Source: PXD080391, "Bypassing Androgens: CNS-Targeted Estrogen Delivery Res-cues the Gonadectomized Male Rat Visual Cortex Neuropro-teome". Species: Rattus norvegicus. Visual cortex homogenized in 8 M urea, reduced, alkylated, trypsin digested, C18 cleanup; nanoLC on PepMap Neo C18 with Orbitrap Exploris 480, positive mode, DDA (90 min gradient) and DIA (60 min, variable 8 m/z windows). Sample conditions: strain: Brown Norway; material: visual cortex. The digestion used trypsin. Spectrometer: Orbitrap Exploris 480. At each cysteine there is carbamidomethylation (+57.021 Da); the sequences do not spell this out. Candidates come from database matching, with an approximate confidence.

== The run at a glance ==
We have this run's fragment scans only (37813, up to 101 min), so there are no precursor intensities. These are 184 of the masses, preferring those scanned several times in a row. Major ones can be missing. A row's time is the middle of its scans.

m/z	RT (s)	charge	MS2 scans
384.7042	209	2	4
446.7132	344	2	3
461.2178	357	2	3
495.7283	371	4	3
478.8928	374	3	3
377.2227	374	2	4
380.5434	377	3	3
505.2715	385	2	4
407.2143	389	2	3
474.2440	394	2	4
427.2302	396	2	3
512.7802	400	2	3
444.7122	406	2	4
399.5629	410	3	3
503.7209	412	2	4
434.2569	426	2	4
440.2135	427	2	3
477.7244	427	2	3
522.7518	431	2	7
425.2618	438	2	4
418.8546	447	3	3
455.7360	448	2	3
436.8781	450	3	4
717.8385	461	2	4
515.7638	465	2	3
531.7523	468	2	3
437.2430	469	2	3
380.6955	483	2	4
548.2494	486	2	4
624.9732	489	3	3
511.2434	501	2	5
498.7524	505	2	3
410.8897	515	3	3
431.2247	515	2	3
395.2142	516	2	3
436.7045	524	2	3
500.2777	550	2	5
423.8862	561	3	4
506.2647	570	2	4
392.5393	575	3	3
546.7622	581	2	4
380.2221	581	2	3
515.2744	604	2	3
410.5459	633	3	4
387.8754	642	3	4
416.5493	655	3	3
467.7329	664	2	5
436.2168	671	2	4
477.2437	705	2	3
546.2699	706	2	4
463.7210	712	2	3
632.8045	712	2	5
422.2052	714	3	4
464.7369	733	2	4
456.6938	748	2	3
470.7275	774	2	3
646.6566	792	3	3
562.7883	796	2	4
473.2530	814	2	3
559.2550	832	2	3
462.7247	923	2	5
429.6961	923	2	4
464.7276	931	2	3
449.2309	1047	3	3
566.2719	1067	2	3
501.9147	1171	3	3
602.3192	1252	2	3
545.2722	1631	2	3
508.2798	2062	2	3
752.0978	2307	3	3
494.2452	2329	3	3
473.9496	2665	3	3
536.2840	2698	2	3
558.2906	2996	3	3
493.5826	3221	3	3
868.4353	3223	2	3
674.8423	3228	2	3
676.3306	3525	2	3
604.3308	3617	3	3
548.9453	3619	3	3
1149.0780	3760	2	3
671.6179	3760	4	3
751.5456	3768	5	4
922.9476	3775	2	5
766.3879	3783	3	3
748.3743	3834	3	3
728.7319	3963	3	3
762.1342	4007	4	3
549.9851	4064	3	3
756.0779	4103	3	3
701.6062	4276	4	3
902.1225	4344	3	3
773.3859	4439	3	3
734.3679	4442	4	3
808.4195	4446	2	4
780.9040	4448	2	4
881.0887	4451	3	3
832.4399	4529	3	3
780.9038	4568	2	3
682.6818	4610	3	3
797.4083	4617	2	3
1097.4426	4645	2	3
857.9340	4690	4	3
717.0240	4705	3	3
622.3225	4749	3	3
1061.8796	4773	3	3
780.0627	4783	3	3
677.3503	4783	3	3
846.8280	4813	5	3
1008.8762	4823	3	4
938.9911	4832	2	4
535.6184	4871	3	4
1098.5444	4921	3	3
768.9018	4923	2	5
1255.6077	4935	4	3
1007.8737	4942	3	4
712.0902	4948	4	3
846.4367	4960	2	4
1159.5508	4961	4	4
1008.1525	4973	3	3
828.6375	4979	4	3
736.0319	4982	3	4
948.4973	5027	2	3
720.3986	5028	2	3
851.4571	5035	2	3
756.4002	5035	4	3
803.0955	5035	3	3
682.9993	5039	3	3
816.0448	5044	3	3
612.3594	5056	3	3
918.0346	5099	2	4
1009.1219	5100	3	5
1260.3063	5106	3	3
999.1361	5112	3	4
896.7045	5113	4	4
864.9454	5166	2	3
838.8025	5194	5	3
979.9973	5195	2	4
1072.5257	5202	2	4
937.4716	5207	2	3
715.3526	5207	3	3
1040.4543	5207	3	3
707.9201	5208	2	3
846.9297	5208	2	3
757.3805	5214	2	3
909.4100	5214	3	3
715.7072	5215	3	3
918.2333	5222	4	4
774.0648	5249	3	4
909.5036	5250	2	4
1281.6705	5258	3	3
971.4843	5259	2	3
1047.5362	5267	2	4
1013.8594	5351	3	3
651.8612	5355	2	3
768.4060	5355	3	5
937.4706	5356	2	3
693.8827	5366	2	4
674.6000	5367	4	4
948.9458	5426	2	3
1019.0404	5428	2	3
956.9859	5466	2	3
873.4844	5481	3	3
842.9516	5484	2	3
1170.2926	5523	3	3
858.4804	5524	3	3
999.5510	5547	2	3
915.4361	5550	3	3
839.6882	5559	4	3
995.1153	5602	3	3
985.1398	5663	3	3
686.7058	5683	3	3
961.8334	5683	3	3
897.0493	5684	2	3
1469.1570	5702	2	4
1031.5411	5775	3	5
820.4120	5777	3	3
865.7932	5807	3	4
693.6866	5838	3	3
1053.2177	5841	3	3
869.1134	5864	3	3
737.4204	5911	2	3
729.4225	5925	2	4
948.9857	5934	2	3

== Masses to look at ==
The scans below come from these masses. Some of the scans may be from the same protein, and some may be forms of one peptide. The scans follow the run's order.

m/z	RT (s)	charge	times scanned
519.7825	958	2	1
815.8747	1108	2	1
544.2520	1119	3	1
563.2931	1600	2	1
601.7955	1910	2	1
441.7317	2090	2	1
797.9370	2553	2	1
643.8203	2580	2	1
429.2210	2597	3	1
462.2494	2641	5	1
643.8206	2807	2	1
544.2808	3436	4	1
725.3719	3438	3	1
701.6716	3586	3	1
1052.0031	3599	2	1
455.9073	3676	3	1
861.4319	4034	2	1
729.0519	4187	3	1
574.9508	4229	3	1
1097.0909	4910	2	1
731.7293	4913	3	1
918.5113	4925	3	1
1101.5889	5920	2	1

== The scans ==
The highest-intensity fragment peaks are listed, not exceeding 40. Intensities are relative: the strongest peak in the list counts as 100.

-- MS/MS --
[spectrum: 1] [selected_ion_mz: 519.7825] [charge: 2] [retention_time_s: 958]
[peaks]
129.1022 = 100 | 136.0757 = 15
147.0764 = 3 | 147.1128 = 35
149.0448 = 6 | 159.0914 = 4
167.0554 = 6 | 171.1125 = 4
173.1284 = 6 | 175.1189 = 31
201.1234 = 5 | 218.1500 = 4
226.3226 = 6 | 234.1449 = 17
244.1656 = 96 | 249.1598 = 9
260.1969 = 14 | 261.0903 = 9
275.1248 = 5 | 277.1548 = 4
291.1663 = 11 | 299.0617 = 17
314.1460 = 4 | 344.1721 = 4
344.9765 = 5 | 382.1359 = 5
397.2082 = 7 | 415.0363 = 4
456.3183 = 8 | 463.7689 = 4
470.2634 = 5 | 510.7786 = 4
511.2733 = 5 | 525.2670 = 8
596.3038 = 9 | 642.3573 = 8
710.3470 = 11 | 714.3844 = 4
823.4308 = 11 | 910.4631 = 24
Labelled peaks: y1-H2O = 129.1022 | immonium Y = 136.0757 | y1 = 147.1128 | y2 = 234.1449 | b6-H2O^2+ = 277.1548 | int NAGA = 314.1460 | y3 = 397.2082 | p-H2O^2+ = 510.7786 | p-NH3^2+ = 511.2733 | y5 = 525.2670 | y6 = 596.3038 | b7 = 642.3573 | y7 = 710.3470 | y8 = 823.4308 | y9 = 910.4631
Best match: KSLNAGAYSK, probability 0.99
Protein: Palmitoyl-protein thioesterase 1 (Ppt1, P45479)

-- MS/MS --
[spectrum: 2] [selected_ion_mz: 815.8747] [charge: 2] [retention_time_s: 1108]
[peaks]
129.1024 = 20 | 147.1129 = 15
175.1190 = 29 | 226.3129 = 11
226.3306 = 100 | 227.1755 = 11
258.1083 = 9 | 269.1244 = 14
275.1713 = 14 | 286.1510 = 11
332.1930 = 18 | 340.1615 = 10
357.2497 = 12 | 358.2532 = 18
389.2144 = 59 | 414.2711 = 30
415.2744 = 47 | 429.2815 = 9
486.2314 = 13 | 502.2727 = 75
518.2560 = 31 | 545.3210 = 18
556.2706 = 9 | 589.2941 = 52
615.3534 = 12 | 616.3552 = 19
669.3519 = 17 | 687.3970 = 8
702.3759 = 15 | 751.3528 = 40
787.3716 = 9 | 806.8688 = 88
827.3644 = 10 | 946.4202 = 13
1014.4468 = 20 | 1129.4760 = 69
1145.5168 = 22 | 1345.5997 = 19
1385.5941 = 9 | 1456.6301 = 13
Labelled peaks: y1 = 175.1190 | int QE = 258.1083 | b2-NH3 = 269.1244 | b2 = 286.1510 | b3-NH3 = 340.1615 | b4 = 486.2314 | y4 = 502.2727 | y13^2+ = 751.3528 | p-H2O^2+ = 806.8688 | y8 = 946.4202 | b9 = 1014.4468 | b10 = 1129.4760 | y10 = 1145.5168 | y12 = 1345.5997 | b12 = 1385.5941 | b13 = 1456.6301
Best match: ERAEAQEAEDQQAR, probability 0.99
Protein: a variant or close relative of ProSAAS (Pcsk1n, Q9QXU9)

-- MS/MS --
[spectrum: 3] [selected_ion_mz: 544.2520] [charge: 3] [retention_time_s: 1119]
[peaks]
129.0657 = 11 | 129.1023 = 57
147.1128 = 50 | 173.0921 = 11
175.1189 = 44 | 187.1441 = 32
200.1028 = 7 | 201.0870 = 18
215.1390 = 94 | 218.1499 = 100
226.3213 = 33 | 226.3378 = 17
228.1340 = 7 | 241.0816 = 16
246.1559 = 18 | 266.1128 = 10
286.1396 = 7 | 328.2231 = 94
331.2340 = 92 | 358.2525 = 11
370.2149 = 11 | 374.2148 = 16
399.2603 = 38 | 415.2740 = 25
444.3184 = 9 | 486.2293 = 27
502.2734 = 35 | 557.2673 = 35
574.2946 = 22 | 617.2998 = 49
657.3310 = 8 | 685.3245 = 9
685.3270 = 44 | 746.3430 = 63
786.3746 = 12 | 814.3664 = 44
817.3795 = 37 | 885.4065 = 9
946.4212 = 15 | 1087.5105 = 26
Same neutral mass as scan 2, in a different charge state and at about the same time. The peaks in common include scan 2's b4, y1, y4 and y8.
Labelled peaks: y1 = 175.1189 | y2 = 246.1559 | y3 = 374.2148 | b4 = 486.2293 | y4 = 502.2734 | b5 = 557.2673 | y5 = 617.2998 | a6 = 657.3310 | b6 = 685.3270 | y6 = 746.3430 | a7 = 786.3746 | b7 = 814.3664 | y7 = 817.3795 | b8 = 885.4065 | y8 = 946.4212
Best match: ERAEAQEAEDQQAR, probability 0.99
Protein: a variant or close relative of ProSAAS (Pcsk1n, Q9QXU9)

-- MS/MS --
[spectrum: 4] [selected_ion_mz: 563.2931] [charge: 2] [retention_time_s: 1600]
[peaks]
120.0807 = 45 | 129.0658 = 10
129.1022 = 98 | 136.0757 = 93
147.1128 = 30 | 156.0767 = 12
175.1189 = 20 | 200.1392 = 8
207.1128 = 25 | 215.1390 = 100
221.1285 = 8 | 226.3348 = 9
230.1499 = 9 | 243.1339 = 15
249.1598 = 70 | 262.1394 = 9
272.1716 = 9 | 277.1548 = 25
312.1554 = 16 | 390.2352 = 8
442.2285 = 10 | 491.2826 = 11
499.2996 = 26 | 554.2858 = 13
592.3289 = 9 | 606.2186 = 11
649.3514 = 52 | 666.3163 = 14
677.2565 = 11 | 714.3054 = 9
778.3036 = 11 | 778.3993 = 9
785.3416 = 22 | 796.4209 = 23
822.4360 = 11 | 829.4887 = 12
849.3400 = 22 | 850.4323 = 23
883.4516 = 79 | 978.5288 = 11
Labelled peaks: immonium F = 120.0807 | y1-H2O = 129.1022 | y1 = 147.1128 | a2 = 215.1390 | int TK = 230.1499 | b2 = 243.1339 | y2 = 262.1394 | b3-H2O = 312.1554 | y3 = 390.2352 | y8^2+ = 442.2285 | y4 = 491.2826 | p-H2O^2+ = 554.2858 | y5 = 592.3289 | y6 = 649.3514 | y7 = 796.4209 | y8 = 883.4516 | y9-H2O = 978.5288
Best match: EISFGTTKDK, probability 0.99
Protein: T-complex protein 1 subunit epsilon (Cct5, Q68FQ0)

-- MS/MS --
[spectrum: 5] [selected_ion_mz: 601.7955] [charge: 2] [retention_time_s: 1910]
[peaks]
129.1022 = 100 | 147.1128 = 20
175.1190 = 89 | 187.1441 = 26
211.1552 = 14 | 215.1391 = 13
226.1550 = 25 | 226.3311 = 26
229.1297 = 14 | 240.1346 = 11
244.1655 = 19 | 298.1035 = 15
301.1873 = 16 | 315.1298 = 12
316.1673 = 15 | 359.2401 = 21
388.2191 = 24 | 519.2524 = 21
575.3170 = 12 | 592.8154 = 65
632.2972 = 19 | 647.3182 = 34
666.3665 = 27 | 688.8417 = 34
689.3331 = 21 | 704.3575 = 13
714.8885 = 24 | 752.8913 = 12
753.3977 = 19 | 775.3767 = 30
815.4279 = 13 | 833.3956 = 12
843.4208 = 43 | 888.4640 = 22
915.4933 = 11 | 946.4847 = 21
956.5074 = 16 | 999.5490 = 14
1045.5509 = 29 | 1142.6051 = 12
Labelled peaks: y1-H2O = 129.1022 | y1 = 147.1128 | y2-H2O = 226.1550 | y2 = 244.1655 | b3-NH3 = 298.1035 | y3 = 301.1873 | b3 = 315.1298 | y4 = 388.2191 | y6 = 647.3182 | y7 = 775.3767 | y8 = 888.4640
Best match: QGELQQMSGPK, probability 0.99
Protein: Ephexin-1 (Ngef, Q5BKC9)
Probable second peptide in the scan: RVLEESELAR (2+), giving y1 = 175.1190 | y3 = 359.2401 | y5 = 575.3170 | y6 = 704.3575 | y7 = 833.3956 | b7 = 843.4208 | y8 = 946.4847 | b8 = 956.5074 | y9 = 1045.5509

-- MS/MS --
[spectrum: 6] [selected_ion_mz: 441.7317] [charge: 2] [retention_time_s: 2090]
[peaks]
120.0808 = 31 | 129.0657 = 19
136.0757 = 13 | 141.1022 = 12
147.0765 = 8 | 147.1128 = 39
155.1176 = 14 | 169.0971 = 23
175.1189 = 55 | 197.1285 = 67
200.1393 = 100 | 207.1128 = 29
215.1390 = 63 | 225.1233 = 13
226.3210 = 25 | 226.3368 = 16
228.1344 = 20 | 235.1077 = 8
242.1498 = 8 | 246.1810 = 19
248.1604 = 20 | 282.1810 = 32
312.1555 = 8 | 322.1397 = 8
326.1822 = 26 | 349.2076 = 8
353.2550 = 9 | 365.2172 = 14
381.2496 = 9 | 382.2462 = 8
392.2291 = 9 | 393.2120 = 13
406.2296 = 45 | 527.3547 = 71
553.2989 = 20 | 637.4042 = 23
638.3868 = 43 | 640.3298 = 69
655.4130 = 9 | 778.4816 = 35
Compared with scan 4, this peptide measures about 243.12 Da lighter. Recurring here: that scan's y1. Shifted by that mass: scan 4's y4 to 248.1604 (y2 here), y5 to 349.2076 (y3 here), y6 to 406.2296 (y4 here), y7 to 553.2989 (y5 here), y8 to 640.3298 (y6 here).
Labelled peaks: immonium F = 120.0808 | y1 = 147.1128 | a2 = 215.1390 | b2-H2O = 225.1233 | y2 = 248.1604 | b3-H2O = 312.1555 | y3 = 349.2076 | y4 = 406.2296 | y5 = 553.2989 | y6 = 640.3298
Best match: EISFGTTK, probability 0.99
Protein: T-complex protein 1 subunit epsilon (Cct5, Q68FQ0)

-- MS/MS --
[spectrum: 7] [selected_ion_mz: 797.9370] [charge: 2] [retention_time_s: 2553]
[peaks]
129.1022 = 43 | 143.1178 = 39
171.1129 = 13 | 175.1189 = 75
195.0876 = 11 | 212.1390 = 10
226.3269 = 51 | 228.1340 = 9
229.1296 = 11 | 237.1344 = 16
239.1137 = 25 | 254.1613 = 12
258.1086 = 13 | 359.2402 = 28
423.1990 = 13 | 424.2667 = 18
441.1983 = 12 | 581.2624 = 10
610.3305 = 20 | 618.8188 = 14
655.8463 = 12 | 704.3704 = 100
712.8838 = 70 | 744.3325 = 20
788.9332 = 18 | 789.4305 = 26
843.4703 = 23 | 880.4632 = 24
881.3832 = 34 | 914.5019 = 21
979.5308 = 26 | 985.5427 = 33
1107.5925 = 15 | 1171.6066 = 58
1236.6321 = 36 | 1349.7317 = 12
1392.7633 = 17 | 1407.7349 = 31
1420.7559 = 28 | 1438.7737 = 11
Labelled peaks: a2 = 143.1178 | b2 = 171.1129 | y1 = 175.1189 | int VQ = 228.1340 | y2-NH3 = 229.1296 | int PR = 254.1613 | int QE = 258.1086 | y3 = 359.2402 | b4 = 424.2667 | b6 = 610.3305 | b13^2+ = 618.8188 | y13-NH3^2+ = 655.8463 | y14-NH3^2+ = 704.3704 | y14^2+ = 712.8838 | p-H2O^2+ = 788.9332 | p-NH3^2+ = 789.4305 | y8 = 843.4703 | b10 = 880.4632 | y9 = 914.5019 | b11 = 979.5308 | y10 = 985.5427 | b12 = 1107.5925 | y12 = 1171.6066 | b13 = 1236.6321 | a15 = 1392.7633 | y14-NH3 = 1407.7349 | b15 = 1420.7559
Best match: AVPRGEAAGAVQELAR, probability 0.99
Protein: ProSAAS (Pcsk1n, Q9QXU9)

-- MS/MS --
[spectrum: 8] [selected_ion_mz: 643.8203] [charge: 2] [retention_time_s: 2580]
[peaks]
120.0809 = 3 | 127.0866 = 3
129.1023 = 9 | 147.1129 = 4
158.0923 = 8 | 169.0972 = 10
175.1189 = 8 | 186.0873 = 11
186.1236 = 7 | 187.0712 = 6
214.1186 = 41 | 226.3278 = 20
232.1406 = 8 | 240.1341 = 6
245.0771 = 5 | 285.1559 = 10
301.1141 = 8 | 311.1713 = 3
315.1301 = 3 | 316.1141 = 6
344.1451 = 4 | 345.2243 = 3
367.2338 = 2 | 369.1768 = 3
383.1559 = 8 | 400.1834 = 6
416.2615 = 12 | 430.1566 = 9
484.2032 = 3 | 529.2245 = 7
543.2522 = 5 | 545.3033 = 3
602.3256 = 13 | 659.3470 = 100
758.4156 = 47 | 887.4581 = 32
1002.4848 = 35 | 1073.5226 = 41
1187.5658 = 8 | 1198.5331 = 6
Labelled peaks: y1-NH3 = 158.0923 | y1 = 175.1189 | int NA = 186.0873 | a2 = 186.1236 | int AD = 187.0712 | b2 = 214.1186 | y2 = 232.1406 | b3 = 285.1559 | int NAD = 301.1141 | y3 = 345.2243 | b4-NH3 = 383.1559 | b4 = 400.1834 | y4 = 416.2615 | y5 = 545.3033 | y9 = 887.4581 | y10 = 1002.4848 | y11 = 1073.5226 | y12 = 1187.5658
Best match: VNADN[Deamidated]VGAEALGR, probability 0.90
Protein: Hemoglobin subunit beta-2 (P11517) (or a close relative)

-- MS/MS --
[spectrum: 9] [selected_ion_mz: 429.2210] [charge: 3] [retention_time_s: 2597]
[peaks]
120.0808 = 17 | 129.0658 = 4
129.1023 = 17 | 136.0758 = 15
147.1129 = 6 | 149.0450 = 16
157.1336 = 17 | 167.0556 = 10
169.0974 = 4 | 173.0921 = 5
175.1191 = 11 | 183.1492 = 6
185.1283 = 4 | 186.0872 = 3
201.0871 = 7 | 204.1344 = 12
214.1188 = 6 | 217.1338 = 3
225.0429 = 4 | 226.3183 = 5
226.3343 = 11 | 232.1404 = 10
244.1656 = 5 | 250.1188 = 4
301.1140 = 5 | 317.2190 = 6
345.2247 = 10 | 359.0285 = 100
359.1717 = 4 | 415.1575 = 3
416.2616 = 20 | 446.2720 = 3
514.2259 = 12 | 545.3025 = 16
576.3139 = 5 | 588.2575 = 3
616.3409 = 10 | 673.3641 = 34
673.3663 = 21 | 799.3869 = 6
Relative to scan 8, this peptide measures about 0.98 Da lighter. Shared peaks include that scan's b2, y1, y2, y3, y4 and y5.
Labelled peaks: y1 = 175.1191 | b2 = 214.1188 | y2 = 232.1404 | int NAD = 301.1140 | y3 = 345.2247 | int NADN = 415.1575 | y4 = 416.2616 | b5 = 514.2259 | y5 = 545.3025 | y6 = 616.3409 | y7 = 673.3641
Best match: VNADNVGAEALGR, probability 0.99
Protein: Hemoglobin subunit beta-2 (P11517) (or a close relative)

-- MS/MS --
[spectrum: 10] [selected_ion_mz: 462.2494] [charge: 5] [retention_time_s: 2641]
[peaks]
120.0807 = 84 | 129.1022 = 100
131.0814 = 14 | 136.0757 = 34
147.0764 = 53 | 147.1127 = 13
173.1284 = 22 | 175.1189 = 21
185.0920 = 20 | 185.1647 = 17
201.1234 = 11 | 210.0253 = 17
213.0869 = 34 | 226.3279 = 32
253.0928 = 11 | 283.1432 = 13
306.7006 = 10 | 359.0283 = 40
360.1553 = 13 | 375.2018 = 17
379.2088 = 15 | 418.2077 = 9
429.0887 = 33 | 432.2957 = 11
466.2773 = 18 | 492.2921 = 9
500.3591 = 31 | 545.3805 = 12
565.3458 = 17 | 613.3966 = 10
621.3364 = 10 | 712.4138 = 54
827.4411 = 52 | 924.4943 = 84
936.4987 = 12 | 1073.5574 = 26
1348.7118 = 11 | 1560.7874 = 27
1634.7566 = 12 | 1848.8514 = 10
Labelled peaks: -
Best match: unassigned

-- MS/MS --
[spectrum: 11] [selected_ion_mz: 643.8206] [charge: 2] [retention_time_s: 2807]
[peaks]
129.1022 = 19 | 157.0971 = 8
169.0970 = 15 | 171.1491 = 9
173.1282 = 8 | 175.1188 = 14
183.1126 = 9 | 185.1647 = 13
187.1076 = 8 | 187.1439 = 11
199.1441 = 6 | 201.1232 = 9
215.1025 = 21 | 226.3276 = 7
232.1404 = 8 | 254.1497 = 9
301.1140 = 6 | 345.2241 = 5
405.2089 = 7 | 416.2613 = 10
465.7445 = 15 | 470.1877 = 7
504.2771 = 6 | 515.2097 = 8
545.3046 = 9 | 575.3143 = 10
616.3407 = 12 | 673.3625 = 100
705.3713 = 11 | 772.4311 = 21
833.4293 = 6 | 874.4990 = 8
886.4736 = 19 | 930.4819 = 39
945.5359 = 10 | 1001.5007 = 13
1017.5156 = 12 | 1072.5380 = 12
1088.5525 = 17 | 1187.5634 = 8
Same precursor as scan 8, but 4 min later. A modification may sit on another residue here, which would move the fragments between the two sites. Shared peaks include that scan's y1, y2, y3, y4, y5 and y12.
Labelled peaks: int VG-CO = 129.1022 | int VG = 157.0971 | y1 = 175.1188 | a2 = 187.1076 | b2 = 215.1025 | y2 = 232.1404 | int ADN = 301.1140 | y3 = 345.2241 | y4 = 416.2613 | b5 = 515.2097 | y5 = 545.3046 | y6 = 616.3407 | y7 = 673.3625 | y8 = 772.4311 | y9 = 886.4736 | y10 = 1001.5007 | y11 = 1072.5380 | y12 = 1187.5634
Best match: VN[Deamidated]ADNVGAEALGR, probability 0.99
Protein: Hemoglobin subunit beta-2 (P11517) (or a close relative)

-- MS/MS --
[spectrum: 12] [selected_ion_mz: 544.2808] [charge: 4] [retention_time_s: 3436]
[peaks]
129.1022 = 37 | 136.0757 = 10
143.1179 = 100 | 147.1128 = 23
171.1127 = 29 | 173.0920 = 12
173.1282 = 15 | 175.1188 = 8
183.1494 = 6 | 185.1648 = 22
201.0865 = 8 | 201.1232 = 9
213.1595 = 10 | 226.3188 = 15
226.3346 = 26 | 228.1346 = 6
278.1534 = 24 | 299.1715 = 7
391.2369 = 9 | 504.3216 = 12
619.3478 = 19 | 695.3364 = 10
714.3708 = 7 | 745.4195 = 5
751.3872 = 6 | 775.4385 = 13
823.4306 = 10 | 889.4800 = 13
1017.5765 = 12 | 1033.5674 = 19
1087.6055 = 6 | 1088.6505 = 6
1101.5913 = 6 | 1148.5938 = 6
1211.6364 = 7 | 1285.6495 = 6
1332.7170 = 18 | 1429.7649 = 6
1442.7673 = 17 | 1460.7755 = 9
Labelled peaks: immonium Y = 136.0757 | y1 = 175.1188 | a2 = 185.1648 | b2 = 213.1595 | y5 = 695.3364 | y6 = 823.4306 | y8 = 1033.5674 | y9 = 1148.5938 | y10 = 1285.6495
Best match: LVQAQYWHDPIKEEVYR, probability 0.90
Protein: Palmitoyl-protein thioesterase 1 (Ppt1, P45479)
Probable second peptide in the scan: AVQSLDKNGVDLLMK (3+), giving y1 = 147.1128 | b2 = 171.1127 | y2 = 278.1534 | b3 = 299.1715 | y3 = 391.2369 | y4 = 504.3216 | y5 = 619.3478 | y7 = 775.4385 | y8 = 889.4800 | y9 = 1017.5765 | y12 = 1332.7170 | y13 = 1460.7755

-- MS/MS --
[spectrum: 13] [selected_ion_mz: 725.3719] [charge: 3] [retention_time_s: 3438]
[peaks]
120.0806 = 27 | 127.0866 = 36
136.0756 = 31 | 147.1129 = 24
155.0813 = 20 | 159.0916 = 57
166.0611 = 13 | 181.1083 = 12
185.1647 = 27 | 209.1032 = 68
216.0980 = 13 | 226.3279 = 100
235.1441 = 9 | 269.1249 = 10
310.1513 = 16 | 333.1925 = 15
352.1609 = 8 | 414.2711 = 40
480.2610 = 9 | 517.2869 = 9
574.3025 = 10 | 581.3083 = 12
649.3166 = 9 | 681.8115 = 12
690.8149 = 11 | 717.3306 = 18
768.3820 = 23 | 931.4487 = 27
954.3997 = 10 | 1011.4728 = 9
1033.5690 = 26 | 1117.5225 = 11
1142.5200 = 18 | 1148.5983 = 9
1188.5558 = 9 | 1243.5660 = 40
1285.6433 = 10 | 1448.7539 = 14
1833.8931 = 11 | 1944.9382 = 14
Same neutral mass as scan 12, in a different charge state and at about the same time. The peaks in common include scan 12's y8, y9 and y10.
Labelled peaks: immonium Y = 136.0756 | immonium W = 159.0916 | a2 = 185.1647 | y8^2+ = 517.2869 | y8 = 1033.5690 | y9 = 1148.5983 | y10 = 1285.6433 | y14 = 1833.8931 | y15-NH3 = 1944.9382
Best match: LVQAQYWHDPIKEEVYR, probability 0.90
Protein: Palmitoyl-protein thioesterase 1 (Ppt1, P45479)
Probable second peptide in the scan: GPNGASAGVAAQHSQCFAAWYGHCPGLK (4+), giving y1 = 147.1129 | b2 = 155.0813 | b3 = 269.1249 | y4 = 414.2711 | y5 = 574.3025 | y7 = 768.3820 | y8 = 931.4487 | y9 = 1117.5225 | y10 = 1188.5558

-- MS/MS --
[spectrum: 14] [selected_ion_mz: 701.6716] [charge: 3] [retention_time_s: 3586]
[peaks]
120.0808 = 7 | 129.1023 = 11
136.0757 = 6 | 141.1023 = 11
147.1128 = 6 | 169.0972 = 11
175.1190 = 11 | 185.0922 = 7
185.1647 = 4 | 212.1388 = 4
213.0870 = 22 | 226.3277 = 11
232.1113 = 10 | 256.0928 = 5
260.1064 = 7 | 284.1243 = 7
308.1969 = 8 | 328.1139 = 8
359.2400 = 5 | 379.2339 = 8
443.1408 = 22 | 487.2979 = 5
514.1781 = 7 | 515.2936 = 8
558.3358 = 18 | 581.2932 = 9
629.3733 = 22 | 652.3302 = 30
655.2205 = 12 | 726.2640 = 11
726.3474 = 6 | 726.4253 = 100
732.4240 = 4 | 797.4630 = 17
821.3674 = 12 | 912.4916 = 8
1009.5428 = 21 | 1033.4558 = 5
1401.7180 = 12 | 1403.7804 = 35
Labelled peaks: int AP-CO = 141.1023 | int AP = 169.0972 | y1 = 175.1190 | int DP-CO = 185.0922 | int DP = 213.0870 | b3-H2O = 256.0928 | int APD = 284.1243 | int PPL = 308.1969 | int PDD = 328.1139 | y3 = 359.2400 | int PPLA = 379.2339 | int PDDD = 443.1408 | y4 = 487.2979 | y5 = 558.3358 | b6 = 581.2932 | y6 = 629.3733 | b7 = 652.3302 | int PDDDPD = 655.2205 | y14^2+ = 726.3474 | y7 = 726.4253 | y8 = 797.4630 | y9 = 912.4916 | y10 = 1009.5428
Best match: ASDPPLAPDDDPDAPAAQLAR, probability 0.99
Protein: ProSAAS (Pcsk1n, Q9QXU9)

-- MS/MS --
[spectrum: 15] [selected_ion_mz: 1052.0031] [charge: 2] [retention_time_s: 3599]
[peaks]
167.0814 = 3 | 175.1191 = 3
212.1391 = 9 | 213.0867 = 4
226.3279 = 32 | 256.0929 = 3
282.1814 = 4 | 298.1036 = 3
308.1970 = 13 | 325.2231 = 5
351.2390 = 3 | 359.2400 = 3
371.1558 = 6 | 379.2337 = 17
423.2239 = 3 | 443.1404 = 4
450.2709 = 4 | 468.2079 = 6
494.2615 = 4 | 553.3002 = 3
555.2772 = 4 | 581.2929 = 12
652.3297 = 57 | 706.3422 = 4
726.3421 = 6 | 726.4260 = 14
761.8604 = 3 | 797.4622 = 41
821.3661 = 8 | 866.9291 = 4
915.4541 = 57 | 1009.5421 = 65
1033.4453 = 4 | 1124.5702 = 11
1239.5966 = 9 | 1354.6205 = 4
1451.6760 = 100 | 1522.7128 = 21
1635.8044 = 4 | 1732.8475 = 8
Same neutral mass as scan 14, in a different charge state and at about the same time. Recurring here: scan 14's b6, b7, y1, y3, y7, y8, y10 and y14^2+.
Labelled peaks: y1 = 175.1191 | int DP = 213.0867 | b3-H2O = 256.0929 | int PLA = 282.1814 | int PPL = 308.1970 | y3 = 359.2400 | b4 = 371.1558 | int PPLA = 379.2337 | int DPPL = 423.2239 | int PDDD = 443.1404 | b5 = 468.2079 | int PLAPD = 494.2615 | a6 = 553.3002 | b6 = 581.2929 | b7 = 652.3297 | y14^2+ = 726.3421 | y7 = 726.4260 | y15^2+ = 761.8604 | y8 = 797.4622 | y17^2+ = 866.9291 | y18^2+ = 915.4541 | y10 = 1009.5421 | y11 = 1124.5702 | y12 = 1239.5966 | y13 = 1354.6205 | y14 = 1451.6760 | y15 = 1522.7128 | y16 = 1635.8044 | y17 = 1732.8475
Best match: ASDPPLAPDDDPDAPAAQLAR, probability 0.99
Protein: ProSAAS (Pcsk1n, Q9QXU9)

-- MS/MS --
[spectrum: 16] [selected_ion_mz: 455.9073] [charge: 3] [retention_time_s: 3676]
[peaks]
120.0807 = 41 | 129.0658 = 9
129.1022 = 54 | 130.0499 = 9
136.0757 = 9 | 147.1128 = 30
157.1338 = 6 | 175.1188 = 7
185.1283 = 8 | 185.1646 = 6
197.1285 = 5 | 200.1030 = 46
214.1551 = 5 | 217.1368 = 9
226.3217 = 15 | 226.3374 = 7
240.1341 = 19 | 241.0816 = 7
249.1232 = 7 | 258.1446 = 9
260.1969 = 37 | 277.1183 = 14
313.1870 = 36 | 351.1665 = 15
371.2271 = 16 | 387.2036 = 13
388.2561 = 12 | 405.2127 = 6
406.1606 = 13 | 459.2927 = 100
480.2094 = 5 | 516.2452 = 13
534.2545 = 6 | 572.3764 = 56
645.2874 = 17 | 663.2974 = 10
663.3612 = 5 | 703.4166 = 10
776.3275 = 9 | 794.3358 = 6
Labelled peaks: immonium F = 120.0807 | y1-H2O = 129.1022 | y1 = 147.1128 | int IA-CO = 157.1338 | int IA = 185.1283 | int AQ = 200.1030 | b2-H2O = 240.1341 | int FE-CO = 249.1232 | b2 = 258.1446 | y2 = 260.1969 | int FE = 277.1183 | int IAQ = 313.1870 | y3-NH3 = 371.2271 | b3-H2O = 387.2036 | y3 = 388.2561 | b3 = 405.2127 | int FEE = 406.1606 | y4 = 459.2927 | b4-H2O = 516.2452 | b4 = 534.2545 | y5 = 572.3764 | b5-H2O = 645.2874 | b5 = 663.2974 | y6 = 703.4166 | b6-H2O = 776.3275 | b6 = 794.3358
Best match: EKFEEMIAQIK, probability 0.99
Protein: T-complex protein 1 subunit epsilon (Cct5, Q68FQ0)

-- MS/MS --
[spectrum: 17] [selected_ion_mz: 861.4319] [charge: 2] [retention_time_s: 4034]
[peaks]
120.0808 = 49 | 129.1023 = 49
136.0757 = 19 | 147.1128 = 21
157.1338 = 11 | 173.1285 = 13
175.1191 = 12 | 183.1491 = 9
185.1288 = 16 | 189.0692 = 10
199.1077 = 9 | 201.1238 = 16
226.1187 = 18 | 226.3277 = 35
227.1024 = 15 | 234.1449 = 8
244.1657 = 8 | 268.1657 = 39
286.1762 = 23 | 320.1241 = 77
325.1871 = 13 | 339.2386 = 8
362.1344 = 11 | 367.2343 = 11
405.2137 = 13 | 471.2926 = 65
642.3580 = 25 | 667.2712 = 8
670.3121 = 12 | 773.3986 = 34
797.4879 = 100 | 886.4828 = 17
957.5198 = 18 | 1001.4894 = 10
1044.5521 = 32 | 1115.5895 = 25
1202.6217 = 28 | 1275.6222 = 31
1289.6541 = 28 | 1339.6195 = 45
Labelled peaks: immonium F = 120.0808 | y1-H2O = 129.1023 | y1 = 147.1128 | int AI-CO = 157.1338 | int LS-CO = 173.1285 | int AI = 185.1288 | int MG = 189.0692 | int LS = 201.1238 | int PQ = 226.1187 | b3 = 320.1241 | int PQV = 325.1871 | y4 = 471.2926 | y6 = 642.3580 | y7 = 773.3986 | y8 = 886.4828 | y9 = 957.5198 | y10 = 1044.5521 | y11 = 1115.5895 | y12 = 1202.6217 | y13 = 1289.6541
Best match: FGDLSSASAIMGNPQVK, probability 0.99
Protein: Hemoglobin subunit beta-2 (P11517) (or a close relative)

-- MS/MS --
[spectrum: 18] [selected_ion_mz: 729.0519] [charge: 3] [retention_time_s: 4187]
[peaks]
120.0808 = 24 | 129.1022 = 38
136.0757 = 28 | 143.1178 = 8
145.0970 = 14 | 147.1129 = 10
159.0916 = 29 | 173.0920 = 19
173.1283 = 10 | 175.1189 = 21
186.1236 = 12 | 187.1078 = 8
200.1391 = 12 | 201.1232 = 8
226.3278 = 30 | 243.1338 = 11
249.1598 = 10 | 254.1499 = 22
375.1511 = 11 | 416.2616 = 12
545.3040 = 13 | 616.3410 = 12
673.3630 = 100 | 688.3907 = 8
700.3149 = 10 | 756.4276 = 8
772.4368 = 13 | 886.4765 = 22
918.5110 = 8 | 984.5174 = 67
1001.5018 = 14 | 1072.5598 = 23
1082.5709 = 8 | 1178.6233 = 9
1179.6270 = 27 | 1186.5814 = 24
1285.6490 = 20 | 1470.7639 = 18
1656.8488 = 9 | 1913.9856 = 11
Against scan 9, this peptide measures about 899.49 Da heavier. Recurring here: scan 9's y1, y4, y5, y6 and y7.
Labelled peaks: a2 = 145.0970 | immonium W = 159.0916 | b2 = 173.0920 | int TV-CO = 173.1283 | y1 = 175.1189 | int GK = 186.1236 | int VS = 187.1078 | int TV = 201.1232 | b3-H2O = 254.1499 | y4 = 416.2616 | y5 = 545.3040 | y6 = 616.3410 | y7 = 673.3630 | y8 = 772.4368 | y9 = 886.4765 | y10 = 1001.5018 | y12 = 1186.5814 | y13 = 1285.6490 | y15 = 1470.7639 | y16 = 1656.8488 | y19 = 1913.9856
Best match: ATVSGLWGKVNADNVGAEALGR, probability 0.99
Protein: Hemoglobin subunit beta-2 (P11517) (or a close relative)

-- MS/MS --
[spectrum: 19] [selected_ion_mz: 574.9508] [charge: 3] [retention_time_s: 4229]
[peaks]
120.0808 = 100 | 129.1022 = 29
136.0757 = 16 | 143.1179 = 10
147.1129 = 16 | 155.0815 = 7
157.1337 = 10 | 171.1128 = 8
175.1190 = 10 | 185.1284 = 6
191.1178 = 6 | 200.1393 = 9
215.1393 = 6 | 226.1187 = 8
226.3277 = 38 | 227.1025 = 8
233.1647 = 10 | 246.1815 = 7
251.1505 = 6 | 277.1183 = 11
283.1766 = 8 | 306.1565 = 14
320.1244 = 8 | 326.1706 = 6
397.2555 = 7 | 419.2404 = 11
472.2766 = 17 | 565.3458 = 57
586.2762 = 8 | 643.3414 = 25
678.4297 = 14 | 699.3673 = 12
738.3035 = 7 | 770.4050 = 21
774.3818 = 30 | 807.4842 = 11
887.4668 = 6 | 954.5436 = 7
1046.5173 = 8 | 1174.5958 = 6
Relative to scan 17, the neutral mass is about 0.98 Da heavier. Recurring here: that scan's b3 and y1. Shifted by that mass: scan 17's y4 to 472.2766, y6 to 643.3414, y7 to 774.3818, y8 to 887.4668.
Labelled peaks: immonium F = 120.0808 | y1-H2O = 129.1022 | y1 = 147.1129 | y2 = 246.1815 | b3 = 320.1244 | int PQ[Deamidated]V = 326.1706 | y4 = 472.2766 | y6 = 643.3414 | y7 = 774.3818 | y8 = 887.4668
Best match: FGDLSSASAIMGNPQ[Deamidated]VK, probability 0.85
Protein: Hemoglobin subunit beta-2 (P11517) (or a close relative)

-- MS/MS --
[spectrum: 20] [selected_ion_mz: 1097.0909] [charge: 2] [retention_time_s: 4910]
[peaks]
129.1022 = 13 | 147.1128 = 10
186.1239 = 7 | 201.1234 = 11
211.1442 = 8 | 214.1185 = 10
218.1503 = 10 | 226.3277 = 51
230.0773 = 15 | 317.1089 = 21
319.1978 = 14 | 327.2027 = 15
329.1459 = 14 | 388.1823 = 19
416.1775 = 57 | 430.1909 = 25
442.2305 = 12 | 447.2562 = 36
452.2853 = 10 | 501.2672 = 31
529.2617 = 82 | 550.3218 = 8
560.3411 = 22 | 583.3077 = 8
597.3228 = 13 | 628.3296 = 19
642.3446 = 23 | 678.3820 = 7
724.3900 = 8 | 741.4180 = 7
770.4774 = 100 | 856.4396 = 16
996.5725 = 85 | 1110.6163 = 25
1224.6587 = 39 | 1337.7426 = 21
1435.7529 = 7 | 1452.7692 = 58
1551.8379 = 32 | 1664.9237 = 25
Labelled peaks: y1-H2O = 129.1022 | y1 = 147.1128 | int NV-CO = 186.1239 | b2 = 201.1234 | int PL = 211.1442 | int NV = 214.1185 | y2 = 218.1503 | int DN = 230.0773 | int SDN = 317.1089 | y3 = 319.1978 | int NVL = 327.2027 | int DNV = 329.1459 | int SDNV = 416.1775 | b4 = 430.1909 | int DNVL = 442.2305 | y4 = 447.2562 | int PLIQ = 452.2853 | a5 = 501.2672 | b5 = 529.2617 | int PEPLI = 550.3218 | y5 = 560.3411 | b6 = 642.3446 | int PEPLIQ = 678.3820 | b7-NH3 = 724.3900 | b7 = 741.4180 | y7 = 770.4774 | b8 = 856.4396 | y9 = 996.5725 | y10 = 1110.6163 | y11 = 1224.6587 | y12 = 1337.7426 | y13-NH3 = 1435.7529 | y13 = 1452.7692 | y14 = 1551.8379 | y15 = 1664.9237
Best match: ISDNVLVDINNPEPLIQTAK, probability 0.99
Protein: T-complex protein 1 subunit epsilon (Cct5, Q68FQ0)

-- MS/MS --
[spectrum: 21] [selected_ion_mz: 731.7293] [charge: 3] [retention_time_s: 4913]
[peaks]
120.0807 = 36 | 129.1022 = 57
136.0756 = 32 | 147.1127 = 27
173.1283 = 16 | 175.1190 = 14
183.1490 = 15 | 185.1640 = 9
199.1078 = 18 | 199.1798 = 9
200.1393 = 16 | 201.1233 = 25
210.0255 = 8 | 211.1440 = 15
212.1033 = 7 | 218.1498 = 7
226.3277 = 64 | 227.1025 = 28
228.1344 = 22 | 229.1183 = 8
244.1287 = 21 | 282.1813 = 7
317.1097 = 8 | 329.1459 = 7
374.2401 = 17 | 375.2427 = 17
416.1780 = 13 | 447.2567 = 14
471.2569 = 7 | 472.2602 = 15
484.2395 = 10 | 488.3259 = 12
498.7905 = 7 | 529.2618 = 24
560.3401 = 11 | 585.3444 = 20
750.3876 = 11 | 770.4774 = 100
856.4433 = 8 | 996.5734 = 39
Same neutral mass as scan 20, at another charge and at about the same time. Shared peaks include that scan's b5, b8, y1, y2, y4, y5, y7 and y9.
Labelled peaks: y1-H2O = 129.1022 | y1 = 147.1127 | a2 = 173.1283 | y2-H2O = 200.1393 | b2 = 201.1233 | y2 = 218.1498 | int SDN = 317.1097 | int DNV = 329.1459 | int SDNV = 416.1780 | y4 = 447.2567 | y9^2+ = 498.7905 | b5 = 529.2618 | y5 = 560.3401 | y7 = 770.4774 | b8 = 856.4433 | y9 = 996.5734
Best match: ISDNVLVDINNPEPLIQTAK, probability 0.90
Protein: T-complex protein 1 subunit epsilon (Cct5, Q68FQ0)

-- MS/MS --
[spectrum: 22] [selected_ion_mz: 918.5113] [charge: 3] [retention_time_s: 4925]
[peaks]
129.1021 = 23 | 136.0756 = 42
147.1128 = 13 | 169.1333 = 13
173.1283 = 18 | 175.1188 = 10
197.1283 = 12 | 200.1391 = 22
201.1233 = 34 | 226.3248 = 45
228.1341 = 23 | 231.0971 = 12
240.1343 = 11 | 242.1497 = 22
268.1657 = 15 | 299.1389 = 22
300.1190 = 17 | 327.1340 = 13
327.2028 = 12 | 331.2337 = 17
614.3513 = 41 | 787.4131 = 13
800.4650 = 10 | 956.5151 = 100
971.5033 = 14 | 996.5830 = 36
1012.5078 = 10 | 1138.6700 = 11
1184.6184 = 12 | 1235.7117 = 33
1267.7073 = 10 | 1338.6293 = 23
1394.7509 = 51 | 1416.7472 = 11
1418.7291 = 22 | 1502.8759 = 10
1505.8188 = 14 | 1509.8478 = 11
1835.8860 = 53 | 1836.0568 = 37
Labelled peaks: y1 = 175.1188 | y8 = 800.4650 | y10 = 996.5830 | y12 = 1138.6700 | y13 = 1235.7117 | y16 = 1502.8759
Best match: LAQEEAPGLALSAPVAPAAPVATLAPATR, probability 0.60
Protein: Calmodulin regulated spectrin-associated protein family, member 3 (Camsap3, A0A8I6AHT4), if the peptide is right
Probable second peptide in the scan: NLVNKEVLHMLVDLAK (2+), giving y1 = 147.1128 | b2 = 228.1341 | b3 = 327.2028 | y3 = 331.2337 | y11 = 1267.7073 | b13 = 1505.8188 | y13 = 1509.8478

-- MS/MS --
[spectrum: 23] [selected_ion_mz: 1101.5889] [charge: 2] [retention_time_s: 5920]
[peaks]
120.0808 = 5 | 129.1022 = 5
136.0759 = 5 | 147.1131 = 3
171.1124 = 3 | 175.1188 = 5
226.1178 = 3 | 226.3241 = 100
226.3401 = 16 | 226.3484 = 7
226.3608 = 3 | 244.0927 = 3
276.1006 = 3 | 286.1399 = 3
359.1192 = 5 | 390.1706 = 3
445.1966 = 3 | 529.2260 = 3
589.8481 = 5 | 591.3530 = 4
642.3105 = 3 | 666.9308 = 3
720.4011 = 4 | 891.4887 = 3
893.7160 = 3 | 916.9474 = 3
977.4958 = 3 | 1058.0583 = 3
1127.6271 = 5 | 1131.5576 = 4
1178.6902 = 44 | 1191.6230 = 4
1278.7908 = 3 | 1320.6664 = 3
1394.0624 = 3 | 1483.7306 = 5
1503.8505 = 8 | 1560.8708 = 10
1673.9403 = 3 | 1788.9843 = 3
Labelled peaks: b2 = 171.1124 | y1 = 175.1188 | b3 = 286.1399 | int DQD = 359.1192 | b5 = 529.2260 | y11^2+ = 589.8481 | b6 = 642.3105 | y11 = 1178.6902 | y14 = 1503.8505 | y15 = 1560.8708 | y17 = 1788.9843
Best match: AVDQDLGPEVPPENVLGALLR, probability 0.90
Protein: ProSAAS (Pcsk1n, Q9QXU9)

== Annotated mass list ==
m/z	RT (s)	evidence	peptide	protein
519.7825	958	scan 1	KSLNAGAYSK	Ppt1
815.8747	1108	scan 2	ERAEAQEAEDQQAR	a variant or close relative of Pcsk1n
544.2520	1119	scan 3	ERAEAQEAEDQQAR	a variant or close relative of Pcsk1n
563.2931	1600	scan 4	EISFGTTKDK	Cct5
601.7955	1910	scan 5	QGELQQMSGPK	Ngef
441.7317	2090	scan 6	EISFGTTK	Cct5
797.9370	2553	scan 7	AVPRGEAAGAVQELAR	Pcsk1n
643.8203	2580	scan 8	VNADN[Deamidated]VGAEALGR	Hemoglobin subunit beta-2 (P11517) (or a close relative)
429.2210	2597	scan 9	VNADNVGAEALGR	Hemoglobin subunit beta-2 (P11517) (or a close relative)
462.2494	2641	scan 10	unknown	-
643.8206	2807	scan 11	VN[Deamidated]ADNVGAEALGR	Hemoglobin subunit beta-2 (P11517) (or a close relative)
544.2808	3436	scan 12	LVQAQYWHDPIKEEVYR	Ppt1
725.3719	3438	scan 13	LVQAQYWHDPIKEEVYR	Ppt1
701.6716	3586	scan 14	ASDPPLAPDDDPDAPAAQLAR	Pcsk1n
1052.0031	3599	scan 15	ASDPPLAPDDDPDAPAAQLAR	Pcsk1n
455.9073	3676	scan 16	EKFEEMIAQIK	Cct5
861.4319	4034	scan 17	FGDLSSASAIMGNPQVK	Hemoglobin subunit beta-2 (P11517) (or a close relative)
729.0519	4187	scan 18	ATVSGLWGKVNADNVGAEALGR	Hemoglobin subunit beta-2 (P11517) (or a close relative)
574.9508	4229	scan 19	FGDLSSASAIMGNPQ[Deamidated]VK	Hemoglobin subunit beta-2 (P11517) (or a close relative)
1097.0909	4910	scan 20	ISDNVLVDINNPEPLIQTAK	Cct5
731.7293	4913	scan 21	ISDNVLVDINNPEPLIQTAK	Cct5
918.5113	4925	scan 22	LAQEEAPGLALSAPVAPAAPVATLAPATR (uncertain)	Camsap3, if the peptide is right
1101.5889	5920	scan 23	AVDQDLGPEVPPENVLGALLR	Pcsk1n

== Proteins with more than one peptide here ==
- Scans 1, 12 and 13: 2 peptides of Palmitoyl-protein thioesterase 1 (Ppt1, P45479). These scans cover residues 165-174 and 180-196 of its 306 residues.
- Scans 2, 3, 7, 14, 15 and 23: 4 peptides of ProSAAS (Pcsk1n, Q9QXU9) or of its close relatives.
- Scans 4, 6, 16, 20 and 21: 4 peptides of T-complex protein 1 subunit epsilon (Cct5, Q68FQ0). These scans cover residues 151-170, 283-293 and 361-370 of its 541 residues.
- Scans 8, 9, 11, 17, 18 and 19: 3 peptides of Hemoglobin subunit beta-2 (P11517). These scans cover residues 10-31 and 46-62 of its 147 residues.